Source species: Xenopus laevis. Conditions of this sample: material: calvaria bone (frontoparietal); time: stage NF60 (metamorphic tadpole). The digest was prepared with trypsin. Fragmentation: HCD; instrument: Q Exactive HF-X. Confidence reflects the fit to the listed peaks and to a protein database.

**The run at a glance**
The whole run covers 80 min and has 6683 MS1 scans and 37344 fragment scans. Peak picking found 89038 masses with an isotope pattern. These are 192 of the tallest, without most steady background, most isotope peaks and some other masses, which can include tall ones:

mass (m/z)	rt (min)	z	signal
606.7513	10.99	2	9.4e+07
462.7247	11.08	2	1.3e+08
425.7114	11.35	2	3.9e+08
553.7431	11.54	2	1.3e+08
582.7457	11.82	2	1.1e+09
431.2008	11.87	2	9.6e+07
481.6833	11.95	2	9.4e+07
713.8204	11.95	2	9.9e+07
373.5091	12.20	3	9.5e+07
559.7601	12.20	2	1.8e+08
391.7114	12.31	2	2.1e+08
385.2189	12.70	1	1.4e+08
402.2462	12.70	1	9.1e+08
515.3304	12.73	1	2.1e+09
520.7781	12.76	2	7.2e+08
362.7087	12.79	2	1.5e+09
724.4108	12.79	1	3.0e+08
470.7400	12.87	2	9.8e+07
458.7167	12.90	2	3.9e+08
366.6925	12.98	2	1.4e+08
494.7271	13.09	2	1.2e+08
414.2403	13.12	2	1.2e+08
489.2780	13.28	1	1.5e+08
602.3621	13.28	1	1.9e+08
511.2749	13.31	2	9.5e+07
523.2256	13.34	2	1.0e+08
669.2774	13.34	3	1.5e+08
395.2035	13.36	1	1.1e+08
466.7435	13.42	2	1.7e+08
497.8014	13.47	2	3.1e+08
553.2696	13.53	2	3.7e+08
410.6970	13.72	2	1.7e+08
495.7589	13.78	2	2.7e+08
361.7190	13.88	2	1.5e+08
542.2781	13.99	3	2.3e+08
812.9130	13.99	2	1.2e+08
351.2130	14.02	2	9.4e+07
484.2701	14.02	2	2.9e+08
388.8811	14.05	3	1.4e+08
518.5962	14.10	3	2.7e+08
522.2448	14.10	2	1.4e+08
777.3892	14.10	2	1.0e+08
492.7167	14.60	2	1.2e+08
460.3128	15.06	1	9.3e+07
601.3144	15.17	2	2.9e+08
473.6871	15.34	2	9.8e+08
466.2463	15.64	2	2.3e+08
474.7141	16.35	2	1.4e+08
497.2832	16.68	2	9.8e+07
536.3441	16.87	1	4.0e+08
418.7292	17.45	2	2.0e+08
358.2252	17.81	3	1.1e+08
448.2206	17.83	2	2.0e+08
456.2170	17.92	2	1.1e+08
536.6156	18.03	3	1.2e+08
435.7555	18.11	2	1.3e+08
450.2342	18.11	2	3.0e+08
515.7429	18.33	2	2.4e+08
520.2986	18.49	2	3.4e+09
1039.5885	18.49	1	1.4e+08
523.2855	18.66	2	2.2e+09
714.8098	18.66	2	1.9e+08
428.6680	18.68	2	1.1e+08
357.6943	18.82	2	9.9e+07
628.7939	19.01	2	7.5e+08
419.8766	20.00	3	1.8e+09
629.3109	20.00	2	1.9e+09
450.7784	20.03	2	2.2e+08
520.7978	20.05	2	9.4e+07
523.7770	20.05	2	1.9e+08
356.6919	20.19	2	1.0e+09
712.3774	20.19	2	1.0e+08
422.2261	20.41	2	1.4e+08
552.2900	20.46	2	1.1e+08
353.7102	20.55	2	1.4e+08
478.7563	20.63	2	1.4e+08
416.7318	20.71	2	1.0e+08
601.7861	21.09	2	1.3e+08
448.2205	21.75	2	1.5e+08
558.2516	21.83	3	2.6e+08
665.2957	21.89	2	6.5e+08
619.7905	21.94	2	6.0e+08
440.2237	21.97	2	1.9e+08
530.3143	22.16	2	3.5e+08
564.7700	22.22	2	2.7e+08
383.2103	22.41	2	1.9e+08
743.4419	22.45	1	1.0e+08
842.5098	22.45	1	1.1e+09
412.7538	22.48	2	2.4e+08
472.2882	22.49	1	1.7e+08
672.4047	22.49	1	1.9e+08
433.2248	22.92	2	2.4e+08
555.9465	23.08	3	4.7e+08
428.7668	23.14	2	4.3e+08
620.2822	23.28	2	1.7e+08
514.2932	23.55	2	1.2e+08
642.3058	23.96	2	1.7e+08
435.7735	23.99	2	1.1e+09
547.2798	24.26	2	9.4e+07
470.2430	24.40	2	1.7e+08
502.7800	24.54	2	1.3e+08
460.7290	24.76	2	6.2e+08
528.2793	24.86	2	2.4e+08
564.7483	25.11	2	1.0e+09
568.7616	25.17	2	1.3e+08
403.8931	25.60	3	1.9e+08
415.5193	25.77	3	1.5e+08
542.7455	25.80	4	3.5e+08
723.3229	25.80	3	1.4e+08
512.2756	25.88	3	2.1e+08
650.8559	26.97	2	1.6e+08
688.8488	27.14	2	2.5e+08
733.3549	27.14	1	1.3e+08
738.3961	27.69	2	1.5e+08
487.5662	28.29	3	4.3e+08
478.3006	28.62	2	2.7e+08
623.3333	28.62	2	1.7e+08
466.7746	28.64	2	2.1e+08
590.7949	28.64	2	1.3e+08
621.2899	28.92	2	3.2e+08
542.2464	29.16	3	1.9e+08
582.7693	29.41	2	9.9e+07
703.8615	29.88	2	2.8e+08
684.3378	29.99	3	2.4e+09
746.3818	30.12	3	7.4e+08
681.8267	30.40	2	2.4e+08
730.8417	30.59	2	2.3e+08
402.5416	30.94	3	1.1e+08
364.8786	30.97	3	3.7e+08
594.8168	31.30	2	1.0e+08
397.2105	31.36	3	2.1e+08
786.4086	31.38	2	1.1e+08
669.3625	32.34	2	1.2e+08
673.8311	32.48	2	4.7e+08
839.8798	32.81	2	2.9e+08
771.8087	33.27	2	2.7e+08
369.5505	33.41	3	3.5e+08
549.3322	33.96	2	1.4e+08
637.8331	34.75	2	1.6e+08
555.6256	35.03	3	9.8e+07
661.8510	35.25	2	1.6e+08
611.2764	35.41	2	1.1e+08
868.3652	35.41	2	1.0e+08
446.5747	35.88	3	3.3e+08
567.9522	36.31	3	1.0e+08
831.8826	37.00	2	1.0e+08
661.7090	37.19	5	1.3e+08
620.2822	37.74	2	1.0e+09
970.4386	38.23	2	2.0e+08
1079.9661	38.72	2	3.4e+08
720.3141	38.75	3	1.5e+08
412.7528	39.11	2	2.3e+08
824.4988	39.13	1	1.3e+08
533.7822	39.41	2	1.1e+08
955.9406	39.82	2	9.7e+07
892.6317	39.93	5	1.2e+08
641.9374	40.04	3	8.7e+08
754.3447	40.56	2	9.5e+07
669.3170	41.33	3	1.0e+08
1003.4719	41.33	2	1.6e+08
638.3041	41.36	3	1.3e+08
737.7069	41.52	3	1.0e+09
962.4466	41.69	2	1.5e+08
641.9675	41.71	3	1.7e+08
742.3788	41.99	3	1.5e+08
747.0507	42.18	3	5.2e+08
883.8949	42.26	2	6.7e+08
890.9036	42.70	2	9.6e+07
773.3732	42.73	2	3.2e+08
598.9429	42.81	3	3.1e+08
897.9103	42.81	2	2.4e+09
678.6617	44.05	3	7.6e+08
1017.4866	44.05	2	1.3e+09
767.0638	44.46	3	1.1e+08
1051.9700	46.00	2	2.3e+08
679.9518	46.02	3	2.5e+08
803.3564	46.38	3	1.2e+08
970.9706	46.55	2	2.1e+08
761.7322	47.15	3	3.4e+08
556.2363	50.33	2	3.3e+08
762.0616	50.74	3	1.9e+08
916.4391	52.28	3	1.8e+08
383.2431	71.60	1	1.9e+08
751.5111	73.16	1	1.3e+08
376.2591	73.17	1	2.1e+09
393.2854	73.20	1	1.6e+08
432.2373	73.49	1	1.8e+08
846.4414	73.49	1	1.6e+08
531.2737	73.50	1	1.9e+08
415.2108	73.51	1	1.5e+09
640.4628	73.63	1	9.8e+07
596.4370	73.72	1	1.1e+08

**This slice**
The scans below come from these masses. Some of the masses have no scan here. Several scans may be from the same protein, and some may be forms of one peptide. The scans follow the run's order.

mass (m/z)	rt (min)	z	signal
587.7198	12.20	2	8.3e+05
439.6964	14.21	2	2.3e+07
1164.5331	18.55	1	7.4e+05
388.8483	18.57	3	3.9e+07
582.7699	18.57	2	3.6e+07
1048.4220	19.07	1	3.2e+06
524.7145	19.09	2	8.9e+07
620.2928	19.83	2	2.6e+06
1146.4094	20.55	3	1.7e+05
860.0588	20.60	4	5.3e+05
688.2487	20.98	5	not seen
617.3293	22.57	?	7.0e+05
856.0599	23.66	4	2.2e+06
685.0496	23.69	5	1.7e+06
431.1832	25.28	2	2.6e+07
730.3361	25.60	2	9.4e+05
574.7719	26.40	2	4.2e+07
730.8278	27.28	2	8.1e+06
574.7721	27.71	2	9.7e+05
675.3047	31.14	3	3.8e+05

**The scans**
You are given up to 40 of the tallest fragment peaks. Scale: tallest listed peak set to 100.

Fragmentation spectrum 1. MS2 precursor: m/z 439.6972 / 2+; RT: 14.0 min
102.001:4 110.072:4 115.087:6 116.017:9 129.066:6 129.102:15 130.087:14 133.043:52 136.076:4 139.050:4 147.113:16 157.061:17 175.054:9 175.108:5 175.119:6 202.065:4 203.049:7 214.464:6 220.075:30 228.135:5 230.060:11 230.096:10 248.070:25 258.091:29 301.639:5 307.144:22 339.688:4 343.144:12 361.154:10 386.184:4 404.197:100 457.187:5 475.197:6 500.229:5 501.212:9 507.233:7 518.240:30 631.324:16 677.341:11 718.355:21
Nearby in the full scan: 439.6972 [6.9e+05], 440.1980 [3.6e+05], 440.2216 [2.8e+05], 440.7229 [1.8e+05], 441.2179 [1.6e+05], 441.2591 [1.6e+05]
Assigned peaks: 129.102 -> y1-H2O | 130.087 -> y1-NH3 | 133.043 -> a1 | 147.113 -> y1 | 220.075 -> a2 | 228.135 -> int(LN) | 230.060 -> b2-H2O | 230.096 -> int(PC[+57.0215]-CO) | 248.070 -> b2 | 258.091 -> int(PC[+57.0215]) | 307.144 -> y2 | 343.144 -> b3-H2O | 361.154 -> b3 | 386.184 -> y3-H2O | 404.197 -> y3 | 457.187 -> b4-H2O | 475.197 -> b4 | 500.229 -> y4-H2O | 501.212 -> y4-NH3 | 518.240 -> y4 | 631.324 -> y5 | 718.355 -> y6
Candidate peptides:
1) C[+57.0215]SLNPC[+57.0215]K, secure

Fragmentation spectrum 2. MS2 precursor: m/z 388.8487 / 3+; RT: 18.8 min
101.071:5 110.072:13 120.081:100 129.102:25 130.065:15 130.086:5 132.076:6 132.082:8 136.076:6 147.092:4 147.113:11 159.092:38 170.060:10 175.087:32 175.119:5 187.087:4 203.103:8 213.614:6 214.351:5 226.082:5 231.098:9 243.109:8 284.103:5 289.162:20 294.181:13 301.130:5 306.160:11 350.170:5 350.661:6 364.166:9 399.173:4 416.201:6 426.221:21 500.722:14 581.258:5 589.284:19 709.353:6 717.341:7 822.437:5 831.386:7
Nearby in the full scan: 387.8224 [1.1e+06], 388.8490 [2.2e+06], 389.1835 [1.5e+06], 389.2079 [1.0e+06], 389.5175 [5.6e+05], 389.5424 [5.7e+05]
Assigned peaks: 101.071 -> Imm-Q | 110.072 -> Imm-H | 120.081 -> Imm-F | 136.076 -> Imm-Y | 159.092 -> Imm-W | 175.119 -> y1 | 213.614 -> y4++ | 243.109 -> int(NQ) | 289.162 -> y3 | 301.130 -> int(WN) | 306.160 -> a2 | 350.661 -> y6-NH3++ | 416.201 -> y7++ | 426.221 -> y4 | 500.722 -> y8-NH3++ | 589.284 -> y5 | 717.341 -> y6 | 831.386 -> y7
Candidate peptides:
1) FWNQYHGGR, secure

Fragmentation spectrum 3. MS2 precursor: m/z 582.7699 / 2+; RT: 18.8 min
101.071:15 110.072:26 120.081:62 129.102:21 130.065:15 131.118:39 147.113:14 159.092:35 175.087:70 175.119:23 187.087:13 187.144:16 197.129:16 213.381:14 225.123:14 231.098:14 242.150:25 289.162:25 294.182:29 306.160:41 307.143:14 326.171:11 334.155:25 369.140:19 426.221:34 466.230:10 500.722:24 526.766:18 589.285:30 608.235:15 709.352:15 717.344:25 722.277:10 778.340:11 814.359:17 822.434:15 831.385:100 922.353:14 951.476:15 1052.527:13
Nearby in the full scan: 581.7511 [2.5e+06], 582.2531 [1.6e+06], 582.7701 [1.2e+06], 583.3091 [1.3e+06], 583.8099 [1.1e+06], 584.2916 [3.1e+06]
The same neutral mass as scan 2, in a different charge state and at about the same time. The peaks in common include scan 2's y1, y3, y4, y5, y6 and y7.
Assigned peaks: 101.071 -> Imm-Q | 110.072 -> Imm-H | 120.081 -> Imm-F | 159.092 -> Imm-W | 175.119 -> y1 | 289.162 -> y3 | 306.160 -> a2 | 334.155 -> b2 | 426.221 -> y4 | 500.722 -> y8-NH3++ | 589.285 -> y5 | 717.344 -> y6 | 814.359 -> y7-NH3 | 831.385 -> y7
Candidate peptides:
1) FWNQYHGGR, secure
Probably mixed in: ITEIKDGDFK [z=2] - 147.113 -> y1 | 294.182 -> y2 | 466.230 -> y4 | 709.352 -> y6 | 822.434 -> y7 | 951.476 -> y8 | 1052.527 -> y9

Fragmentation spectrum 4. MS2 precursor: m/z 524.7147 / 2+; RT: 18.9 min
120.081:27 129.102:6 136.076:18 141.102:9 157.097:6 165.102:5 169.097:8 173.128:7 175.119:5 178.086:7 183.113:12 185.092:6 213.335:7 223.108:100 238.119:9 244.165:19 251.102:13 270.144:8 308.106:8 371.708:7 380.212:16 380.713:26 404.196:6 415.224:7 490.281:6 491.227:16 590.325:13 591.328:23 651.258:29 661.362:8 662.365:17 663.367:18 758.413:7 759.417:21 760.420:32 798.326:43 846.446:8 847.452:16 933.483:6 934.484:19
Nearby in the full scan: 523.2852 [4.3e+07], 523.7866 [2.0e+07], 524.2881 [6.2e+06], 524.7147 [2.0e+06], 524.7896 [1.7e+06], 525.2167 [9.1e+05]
Assigned peaks: 120.081 -> Imm-F | 129.102 -> y1-H2O | 136.076 -> Imm-Y | 223.108 -> a2 | 244.165 -> y2 | 251.102 -> b2 | 308.106 -> int(FC[+57.0215]) | 404.196 -> y3 | 491.227 -> y4 | 651.258 -> y5 | 798.326 -> y6
Candidate peptides:
1) SYFC[+57.0215]SC[+57.0215]PK, secure

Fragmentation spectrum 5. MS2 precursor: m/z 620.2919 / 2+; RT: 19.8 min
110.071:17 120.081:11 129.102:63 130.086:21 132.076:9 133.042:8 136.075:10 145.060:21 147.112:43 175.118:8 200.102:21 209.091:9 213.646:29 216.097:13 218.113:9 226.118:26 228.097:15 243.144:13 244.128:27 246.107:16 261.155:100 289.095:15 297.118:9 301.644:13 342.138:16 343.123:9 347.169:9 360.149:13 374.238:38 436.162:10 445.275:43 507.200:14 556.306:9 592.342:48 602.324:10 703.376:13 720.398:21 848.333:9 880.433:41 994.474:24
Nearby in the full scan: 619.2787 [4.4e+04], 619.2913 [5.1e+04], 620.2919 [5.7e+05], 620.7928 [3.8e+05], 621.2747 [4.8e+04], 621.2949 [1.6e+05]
Assigned peaks: 120.081 -> Imm-F | 129.102 -> y1-H2O | 130.086 -> y1-NH3 | 133.042 -> Imm-C(cam) | 145.060 -> b2 | 147.112 -> y1 | 216.097 -> int(TN) | 218.113 -> a3 | 228.097 -> b3-H2O | 243.144 -> y2-H2O | 244.128 -> y2-NH3 | 246.107 -> b3 | 261.155 -> y2 | 289.095 -> int(C[+57.0215]Q) | 342.138 -> b4-H2O | 343.123 -> b4-NH3 | 347.169 -> int(QFA) | 360.149 -> b4 | 374.238 -> y3 | 436.162 -> int(C[+57.0215]QF) | 445.275 -> y4 | 507.200 -> int(C[+57.0215]QFA) | 592.342 -> y5 | 703.376 -> y6-NH3 | 720.398 -> y6 | 848.333 -> b8-H2O | 880.433 -> y7 | 994.474 -> y8
Candidate peptides:
1) SGTNC[+57.0215]QFAINK, secure

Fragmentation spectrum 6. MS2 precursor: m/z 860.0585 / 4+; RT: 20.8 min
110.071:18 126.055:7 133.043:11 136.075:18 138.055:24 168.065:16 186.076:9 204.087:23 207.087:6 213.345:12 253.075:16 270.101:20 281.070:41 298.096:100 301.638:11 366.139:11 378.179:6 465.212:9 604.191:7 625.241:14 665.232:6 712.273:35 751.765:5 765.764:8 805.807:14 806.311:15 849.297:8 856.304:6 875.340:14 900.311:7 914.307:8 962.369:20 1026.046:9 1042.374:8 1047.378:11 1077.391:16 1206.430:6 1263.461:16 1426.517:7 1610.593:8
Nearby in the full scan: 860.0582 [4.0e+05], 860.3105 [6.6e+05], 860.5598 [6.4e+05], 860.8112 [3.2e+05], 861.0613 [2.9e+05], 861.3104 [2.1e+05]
Assigned peaks: 110.071 -> Imm-H | 133.043 -> a1 | 136.075 -> Imm-Y | 270.101 -> a2 | 298.096 -> b2 | 378.179 -> y3 | 465.212 -> y4 | 604.191 -> int(PDM[+15.9949]ED) | 625.241 -> y5 | 712.273 -> y6 | 765.764 -> b12++ | 805.807 -> y14++ | 806.311 -> y14++ 13C | 875.340 -> y7 | 914.307 -> b14++ | 962.369 -> y8 | 1047.378 -> y26+++ | 1077.391 -> y9 | 1206.430 -> y10 | 1263.461 -> y11 | 1426.517 -> y12 | 1610.593 -> y14
Candidate peptides:
1) C[+57.0215]HPDM[+15.9949]EDGC[+57.0215]QHFC[+57.0215]HPSYGEDSYSC[+57.0215]SC[+57.0215]AK, probable

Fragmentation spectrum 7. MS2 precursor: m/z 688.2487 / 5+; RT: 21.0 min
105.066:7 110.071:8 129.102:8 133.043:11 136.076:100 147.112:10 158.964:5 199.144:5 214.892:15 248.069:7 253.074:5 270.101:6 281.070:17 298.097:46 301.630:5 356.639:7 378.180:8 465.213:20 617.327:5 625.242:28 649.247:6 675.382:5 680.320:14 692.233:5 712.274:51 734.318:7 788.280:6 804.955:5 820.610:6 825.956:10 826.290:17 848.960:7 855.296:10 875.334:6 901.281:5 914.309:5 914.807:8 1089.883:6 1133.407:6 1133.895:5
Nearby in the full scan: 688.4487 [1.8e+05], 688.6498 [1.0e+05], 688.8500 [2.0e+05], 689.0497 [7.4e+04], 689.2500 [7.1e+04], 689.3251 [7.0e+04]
Same neutral mass as scan 6, in a different charge state and at about the same time. The peaks in common include that scan's b2, b14++, y3, y4, y5, y6 and y7.
Assigned peaks: 110.071 -> Imm-H | 129.102 -> y1-H2O | 133.043 -> a1 | 136.076 -> Imm-Y | 147.112 -> y1 | 248.069 -> int(SC[+57.0215]) | 270.101 -> a2 | 298.097 -> b2 | 356.639 -> y6++ | 378.180 -> y3 | 465.213 -> y4 | 625.242 -> y5 | 649.247 -> int(PSYGED) | 692.233 -> b11++ | 712.274 -> y6 | 825.956 -> b20+++ | 826.290 -> b20+++ 13C | 875.334 -> y7 | 901.281 -> b7 | 914.309 -> b14++ | 914.807 -> b14++ 13C
Candidate peptides:
1) C[+57.0215]HPDM[+15.9949]EDGC[+57.0215]QHFC[+57.0215]HPSYGEDSYSC[+57.0215]SC[+57.0215]AK, probable

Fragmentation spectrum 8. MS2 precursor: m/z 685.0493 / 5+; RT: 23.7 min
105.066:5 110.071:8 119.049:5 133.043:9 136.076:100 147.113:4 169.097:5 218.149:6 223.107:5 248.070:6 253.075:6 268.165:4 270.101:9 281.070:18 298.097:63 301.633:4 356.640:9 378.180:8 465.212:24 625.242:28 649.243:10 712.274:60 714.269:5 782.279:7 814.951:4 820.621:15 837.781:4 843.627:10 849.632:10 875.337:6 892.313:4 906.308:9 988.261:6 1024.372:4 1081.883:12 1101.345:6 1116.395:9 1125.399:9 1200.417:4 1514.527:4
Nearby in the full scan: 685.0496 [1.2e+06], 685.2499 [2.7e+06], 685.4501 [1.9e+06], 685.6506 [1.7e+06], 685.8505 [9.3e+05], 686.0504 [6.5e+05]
Compared with scan 6, the neutral mass is about 15.99 Da lighter. Recurring here: scan 6's b2, y3, y4, y5, y6 and y7. Shifted by that mass, divided by the ion's charge: that scan's b14++ to 906.308.
Assigned peaks: 110.071 -> Imm-H | 133.043 -> a1 | 136.076 -> Imm-Y | 147.113 -> y1 | 218.149 -> y2 | 248.070 -> int(SC[+57.0215]) | 270.101 -> a2 | 298.097 -> b2 | 356.640 -> y6++ | 378.180 -> y3 | 465.212 -> y4 | 625.242 -> y5 | 649.243 -> int(PSYGED) | 712.274 -> y6 | 782.279 -> b19+++ | 820.621 -> b20+++ | 837.781 -> b13++ | 849.632 -> b21+++ | 875.337 -> y7 | 906.308 -> b14++ | 1514.527 -> b12
Candidate peptides:
1) C[+57.0215]HPDMEDGC[+57.0215]QHFC[+57.0215]HPSYGEDSYSC[+57.0215]SC[+57.0215]AK, probable

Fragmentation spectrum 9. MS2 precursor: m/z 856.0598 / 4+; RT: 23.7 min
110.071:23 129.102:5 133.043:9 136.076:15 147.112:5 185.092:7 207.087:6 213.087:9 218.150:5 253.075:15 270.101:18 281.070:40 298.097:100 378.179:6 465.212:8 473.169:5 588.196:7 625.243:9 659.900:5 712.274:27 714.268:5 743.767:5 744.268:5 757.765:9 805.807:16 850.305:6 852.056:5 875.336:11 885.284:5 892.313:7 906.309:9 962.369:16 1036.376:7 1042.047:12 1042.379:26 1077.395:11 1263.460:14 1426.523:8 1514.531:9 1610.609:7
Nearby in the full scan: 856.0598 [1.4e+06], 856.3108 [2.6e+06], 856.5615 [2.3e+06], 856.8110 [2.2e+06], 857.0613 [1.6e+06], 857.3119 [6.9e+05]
Same neutral mass as scan 8, at another charge and at about the same time. The peaks in common include that scan's b14++, y1, y2, y3, y4, y5, y6 and y7.
Assigned peaks: 110.071 -> Imm-H | 129.102 -> y1-H2O | 133.043 -> a1 | 136.076 -> Imm-Y | 147.112 -> y1 | 185.092 -> int(PS) | 213.087 -> int(PD) | 218.150 -> y2 | 270.101 -> a2 | 298.097 -> b2 | 378.179 -> y3 | 465.212 -> y4 | 473.169 -> int(PDME) | 588.196 -> int(PDMED) | 625.243 -> y5 | 712.274 -> y6 | 757.765 -> b12++ | 805.807 -> y14++ | 875.336 -> y7 | 885.284 -> b7 | 906.309 -> b14++ | 962.369 -> y8 | 1042.047 -> y26+++ | 1042.379 -> y26+++ 13C | 1077.395 -> y9 | 1263.460 -> y11 | 1426.523 -> y12 | 1514.531 -> b12 | 1610.609 -> y14
Candidate peptides:
1) C[+57.0215]HPDMEDGC[+57.0215]QHFC[+57.0215]HPSYGEDSYSC[+57.0215]SC[+57.0215]AK, secure

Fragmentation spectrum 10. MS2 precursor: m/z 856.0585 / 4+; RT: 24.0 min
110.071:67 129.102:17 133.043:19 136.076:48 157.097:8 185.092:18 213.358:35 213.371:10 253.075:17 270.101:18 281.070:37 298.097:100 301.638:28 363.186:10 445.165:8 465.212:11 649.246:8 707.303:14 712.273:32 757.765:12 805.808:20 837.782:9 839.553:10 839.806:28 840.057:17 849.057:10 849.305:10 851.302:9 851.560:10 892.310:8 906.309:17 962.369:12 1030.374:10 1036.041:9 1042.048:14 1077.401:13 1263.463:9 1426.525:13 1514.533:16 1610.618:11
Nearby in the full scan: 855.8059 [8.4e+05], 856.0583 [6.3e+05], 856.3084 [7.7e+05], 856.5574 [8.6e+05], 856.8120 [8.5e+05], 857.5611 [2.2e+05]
The same precursor as scan 9 and at about the same time. Shared peaks include scan 9's y6, y8, y9, y11, y12, y14, y14++ and y26+++.
Assigned peaks: 110.071 -> Imm-H | 129.102 -> y1-H2O | 133.043 -> a1 | 136.076 -> Imm-Y | 157.097 -> int(PS-CO) | 185.092 -> int(PS) | 270.101 -> a2 | 298.097 -> b2 | 445.165 -> int(HFC[+57.0215]) | 465.212 -> y4 | 649.246 -> int(PSYGED) | 712.273 -> y6 | 757.765 -> b12++ | 805.808 -> y14++ | 837.782 -> b13++ | 851.560 -> parent-H2O++++ | 906.309 -> b14++ | 962.369 -> y8 | 1042.048 -> y26+++ | 1077.401 -> y9 | 1263.463 -> y11 | 1426.525 -> y12 | 1514.533 -> b12 | 1610.618 -> y14
Candidate peptides:
1) C[+57.0215]HPDMEDGC[+57.0215]QHFC[+57.0215]HPSYGEDSYSC[+57.0215]SC[+57.0215]AK, probable

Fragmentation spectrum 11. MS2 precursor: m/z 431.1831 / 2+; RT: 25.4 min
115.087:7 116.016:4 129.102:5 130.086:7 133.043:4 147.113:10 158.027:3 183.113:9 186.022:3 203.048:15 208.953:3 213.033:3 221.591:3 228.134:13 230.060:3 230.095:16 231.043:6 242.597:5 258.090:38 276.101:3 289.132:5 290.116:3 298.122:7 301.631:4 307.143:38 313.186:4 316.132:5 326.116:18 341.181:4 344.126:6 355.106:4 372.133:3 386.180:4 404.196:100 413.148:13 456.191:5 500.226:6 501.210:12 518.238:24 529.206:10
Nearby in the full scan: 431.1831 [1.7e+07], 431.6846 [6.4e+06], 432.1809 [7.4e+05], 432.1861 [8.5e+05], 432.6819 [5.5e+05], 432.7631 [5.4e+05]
Against scan 1, this peptide measures about 17.03 Da lighter. Recurring here: scan 1's y1, y2, y3 and y4. Moved by the same mass: scan 1's b2 to 231.043, b3 to 344.126.
Assigned peaks: 116.016 -> a1 | 129.102 -> y1-H2O | 130.086 -> y1-NH3 | 133.043 -> Imm-C(cam) | 147.113 -> y1 | 203.048 -> a2 | 213.033 -> b2-H2O | 228.134 -> int(LN) | 230.095 -> int(PC[+57.0215]-CO) | 231.043 -> b2 | 258.090 -> int(PC[+57.0215]) | 289.132 -> y2-H2O | 290.116 -> y2-NH3 | 307.143 -> y2 | 316.132 -> a3 | 326.116 -> b3-H2O | 344.126 -> b3 | 372.133 -> int(NPC[+57.0215]) | 404.196 -> y3 | 500.226 -> y4-H2O | 501.210 -> y4-NH3 | 518.238 -> y4
Candidate peptides:
1) C[+39.9949]SLNPC[+57.0215]K, favoured

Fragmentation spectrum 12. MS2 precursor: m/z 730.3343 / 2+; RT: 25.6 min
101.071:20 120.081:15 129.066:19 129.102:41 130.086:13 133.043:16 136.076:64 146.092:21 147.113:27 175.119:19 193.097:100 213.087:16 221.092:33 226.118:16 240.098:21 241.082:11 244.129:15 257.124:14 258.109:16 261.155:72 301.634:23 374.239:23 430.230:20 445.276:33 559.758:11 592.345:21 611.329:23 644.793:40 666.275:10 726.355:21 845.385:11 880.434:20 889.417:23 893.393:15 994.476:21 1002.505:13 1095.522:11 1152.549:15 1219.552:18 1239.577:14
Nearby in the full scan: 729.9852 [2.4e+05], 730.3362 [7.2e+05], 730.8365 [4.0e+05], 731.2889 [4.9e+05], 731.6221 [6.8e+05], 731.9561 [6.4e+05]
Compared with scan 5, this peptide measures about 220.08 Da heavier. Recurring here: scan 5's y1, y2, y3, y4, y5, y7 and y8.
Assigned peaks: 101.071 -> Imm-Q | 120.081 -> Imm-F | 129.102 -> y1-H2O | 130.086 -> y1-NH3 | 133.043 -> Imm-C(cam) | 136.076 -> Imm-Y | 147.113 -> y1 | 193.097 -> a2 | 221.092 -> b2 | 244.129 -> y2-NH3 | 261.155 -> y2 | 374.239 -> y3 | 445.276 -> y4 | 592.345 -> y5 | 880.434 -> y7 | 994.476 -> y8 | 1095.522 -> y9 | 1152.549 -> y10 | 1239.577 -> y11
Candidate peptides:
1) GYSGTNC[+57.0215]QFAINK, secure

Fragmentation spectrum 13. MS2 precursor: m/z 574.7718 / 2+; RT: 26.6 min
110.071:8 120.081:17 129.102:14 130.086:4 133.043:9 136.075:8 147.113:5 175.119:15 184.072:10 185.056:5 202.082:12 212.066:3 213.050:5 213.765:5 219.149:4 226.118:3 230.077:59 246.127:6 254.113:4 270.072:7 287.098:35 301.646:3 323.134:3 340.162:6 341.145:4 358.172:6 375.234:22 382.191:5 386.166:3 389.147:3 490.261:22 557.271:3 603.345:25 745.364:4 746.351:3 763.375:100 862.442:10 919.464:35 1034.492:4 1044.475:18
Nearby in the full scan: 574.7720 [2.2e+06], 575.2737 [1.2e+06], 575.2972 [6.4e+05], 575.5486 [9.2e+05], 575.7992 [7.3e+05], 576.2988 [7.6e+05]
Assigned peaks: 133.043 -> Imm-C(cam) | 175.119 -> y1 | 202.082 -> a2 | 212.066 -> b2-H2O | 213.050 -> b2-NH3 | 230.077 -> b2 | 270.072 -> b3-NH3 | 287.098 -> b3 | 358.172 -> a4 | 375.234 -> y3 | 382.191 -> y6++ | 386.166 -> b4 | 389.147 -> int(C[+57.0215]ID) | 490.261 -> y4 | 603.345 -> y5 | 745.364 -> y6-H2O | 746.351 -> y6-NH3 | 763.375 -> y6 | 862.442 -> y7 | 919.464 -> y8 | 1034.492 -> y9
Candidate peptides:
1) NDGVC[+57.0215]IDSIR, secure

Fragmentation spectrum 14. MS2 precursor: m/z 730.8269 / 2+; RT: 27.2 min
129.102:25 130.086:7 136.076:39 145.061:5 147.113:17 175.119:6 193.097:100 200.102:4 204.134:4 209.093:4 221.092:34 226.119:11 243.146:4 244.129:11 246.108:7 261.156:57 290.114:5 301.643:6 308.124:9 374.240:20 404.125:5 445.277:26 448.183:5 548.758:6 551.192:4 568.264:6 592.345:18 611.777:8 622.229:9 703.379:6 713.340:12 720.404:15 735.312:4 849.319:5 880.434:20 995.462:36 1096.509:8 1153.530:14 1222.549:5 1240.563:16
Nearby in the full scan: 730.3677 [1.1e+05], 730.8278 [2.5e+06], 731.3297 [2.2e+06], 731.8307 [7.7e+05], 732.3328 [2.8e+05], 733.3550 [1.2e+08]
Relative to scan 12, the neutral mass is about 0.99 Da heavier. Shared peaks include scan 12's b2, y1, y2, y3, y4, y5 and y7. Shifted by that mass: scan 12's y8 to 995.462, y9 to 1096.509, y10 to 1153.530, y11 to 1240.563.
Assigned peaks: 129.102 -> y1-H2O | 130.086 -> y1-NH3 | 136.076 -> Imm-Y | 145.061 -> int(SG) | 147.113 -> y1 | 193.097 -> a2 | 221.092 -> b2 | 243.146 -> y2-H2O | 244.129 -> y2-NH3 | 246.108 -> int(SGT) | 261.156 -> y2 | 290.114 -> b3-H2O | 308.124 -> b3 | 374.240 -> y3 | 404.125 -> int(N[+0.9840]C[+57.0215]Q) | 445.277 -> y4 | 448.183 -> b5-H2O | 548.758 -> y9++ | 551.192 -> int(N[+0.9840]C[+57.0215]QF) | 568.264 -> y10-H2O++ | 592.345 -> y5 | 611.777 -> y11-H2O++ | 703.379 -> y6-NH3 | 720.404 -> y6 | 880.434 -> y7 | 995.462 -> y8 | 1096.509 -> y9 | 1153.530 -> y10 | 1222.549 -> y11-H2O | 1240.563 -> y11
Candidate peptides:
1) GYSGTN[+0.9840]C[+57.0215]QFAINK, secure

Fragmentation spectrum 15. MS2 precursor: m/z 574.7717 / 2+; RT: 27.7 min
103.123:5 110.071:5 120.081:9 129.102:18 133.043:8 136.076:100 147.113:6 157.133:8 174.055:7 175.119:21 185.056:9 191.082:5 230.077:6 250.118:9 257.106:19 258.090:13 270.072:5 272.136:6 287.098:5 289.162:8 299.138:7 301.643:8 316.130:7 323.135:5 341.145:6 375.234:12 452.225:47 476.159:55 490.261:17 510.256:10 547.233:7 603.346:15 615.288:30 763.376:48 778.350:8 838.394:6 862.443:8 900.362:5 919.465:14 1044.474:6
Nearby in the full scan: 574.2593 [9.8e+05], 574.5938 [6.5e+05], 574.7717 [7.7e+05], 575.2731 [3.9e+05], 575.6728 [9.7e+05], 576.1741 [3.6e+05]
Same precursor as scan 13. The peaks in common include that scan's b3, y1, y3, y4, y5, y6, y7 and y8.
Assigned peaks: 133.043 -> Imm-C(cam) | 175.119 -> y1 | 230.077 -> b2 | 270.072 -> b3-NH3 | 287.098 -> b3 | 375.234 -> y3 | 490.261 -> y4 | 603.346 -> y5 | 763.376 -> y6 | 862.443 -> y7 | 919.465 -> y8
Candidate peptides:
1) NDGVC[+57.0215]IDSIR, secure

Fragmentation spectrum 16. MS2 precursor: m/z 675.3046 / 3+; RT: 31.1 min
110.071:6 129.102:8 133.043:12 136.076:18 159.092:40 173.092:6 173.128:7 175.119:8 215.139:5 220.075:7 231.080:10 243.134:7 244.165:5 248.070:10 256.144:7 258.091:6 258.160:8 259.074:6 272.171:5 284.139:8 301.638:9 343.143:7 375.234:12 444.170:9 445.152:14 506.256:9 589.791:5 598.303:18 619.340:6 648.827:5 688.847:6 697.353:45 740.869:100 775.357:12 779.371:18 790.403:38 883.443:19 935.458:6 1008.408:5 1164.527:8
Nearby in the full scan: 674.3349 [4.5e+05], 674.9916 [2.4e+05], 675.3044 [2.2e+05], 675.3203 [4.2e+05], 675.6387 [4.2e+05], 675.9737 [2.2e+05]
Assigned peaks: -
Candidate peptides: no confident match

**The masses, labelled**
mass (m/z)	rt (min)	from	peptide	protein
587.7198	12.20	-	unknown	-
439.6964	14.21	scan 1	C[+57.0215]SLNPC[+57.0215]K	proz.L
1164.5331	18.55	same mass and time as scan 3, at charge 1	FWNQYHGGR	proz.L
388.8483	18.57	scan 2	FWNQYHGGR	proz.L
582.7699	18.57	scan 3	FWNQYHGGR	proz.L
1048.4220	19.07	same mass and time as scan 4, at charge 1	SYFC[+57.0215]SC[+57.0215]PK	proz.L
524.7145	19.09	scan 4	SYFC[+57.0215]SC[+57.0215]PK	proz.L
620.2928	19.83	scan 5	SGTNC[+57.0215]QFAINK	proz.L
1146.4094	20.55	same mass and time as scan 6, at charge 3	C[+57.0215]HPDM[+15.9949]EDGC[+57.0215]QHFC[+57.0215]HPSYGEDSYSC[+57.0215]SC[+57.0215]AK	proz.L
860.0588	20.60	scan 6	C[+57.0215]HPDM[+15.9949]EDGC[+57.0215]QHFC[+57.0215]HPSYGEDSYSC[+57.0215]SC[+57.0215]AK	proz.L
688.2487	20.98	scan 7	C[+57.0215]HPDM[+15.9949]EDGC[+57.0215]QHFC[+57.0215]HPSYGEDSYSC[+57.0215]SC[+57.0215]AK	proz.L
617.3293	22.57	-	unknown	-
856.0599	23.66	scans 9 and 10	C[+57.0215]HPDMEDGC[+57.0215]QHFC[+57.0215]HPSYGEDSYSC[+57.0215]SC[+57.0215]AK	proz.L
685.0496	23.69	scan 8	C[+57.0215]HPDMEDGC[+57.0215]QHFC[+57.0215]HPSYGEDSYSC[+57.0215]SC[+57.0215]AK	proz.L
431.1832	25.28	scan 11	C[+39.9949]SLNPC[+57.0215]K (uncertain)	proz.L, if the peptide is right
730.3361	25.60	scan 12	GYSGTNC[+57.0215]QFAINK	proz.L
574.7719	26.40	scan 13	NDGVC[+57.0215]IDSIR	proz.L
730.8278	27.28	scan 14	GYSGTN[+0.9840]C[+57.0215]QFAINK	proz.L
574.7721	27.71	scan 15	NDGVC[+57.0215]IDSIR	proz.L
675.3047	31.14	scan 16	unknown	-

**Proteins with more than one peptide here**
- Scans 1, 2, 3, 4, 5, 6, 7, 8, 9, 10, 12, 13, 14 and 15: 7 peptides of Vitamin K-dependent protein Z (proz.L, A0A1L8HH14). These scans cover residues 81-89 and 91-156 of its 415 residues. Scan 11 may belong here too.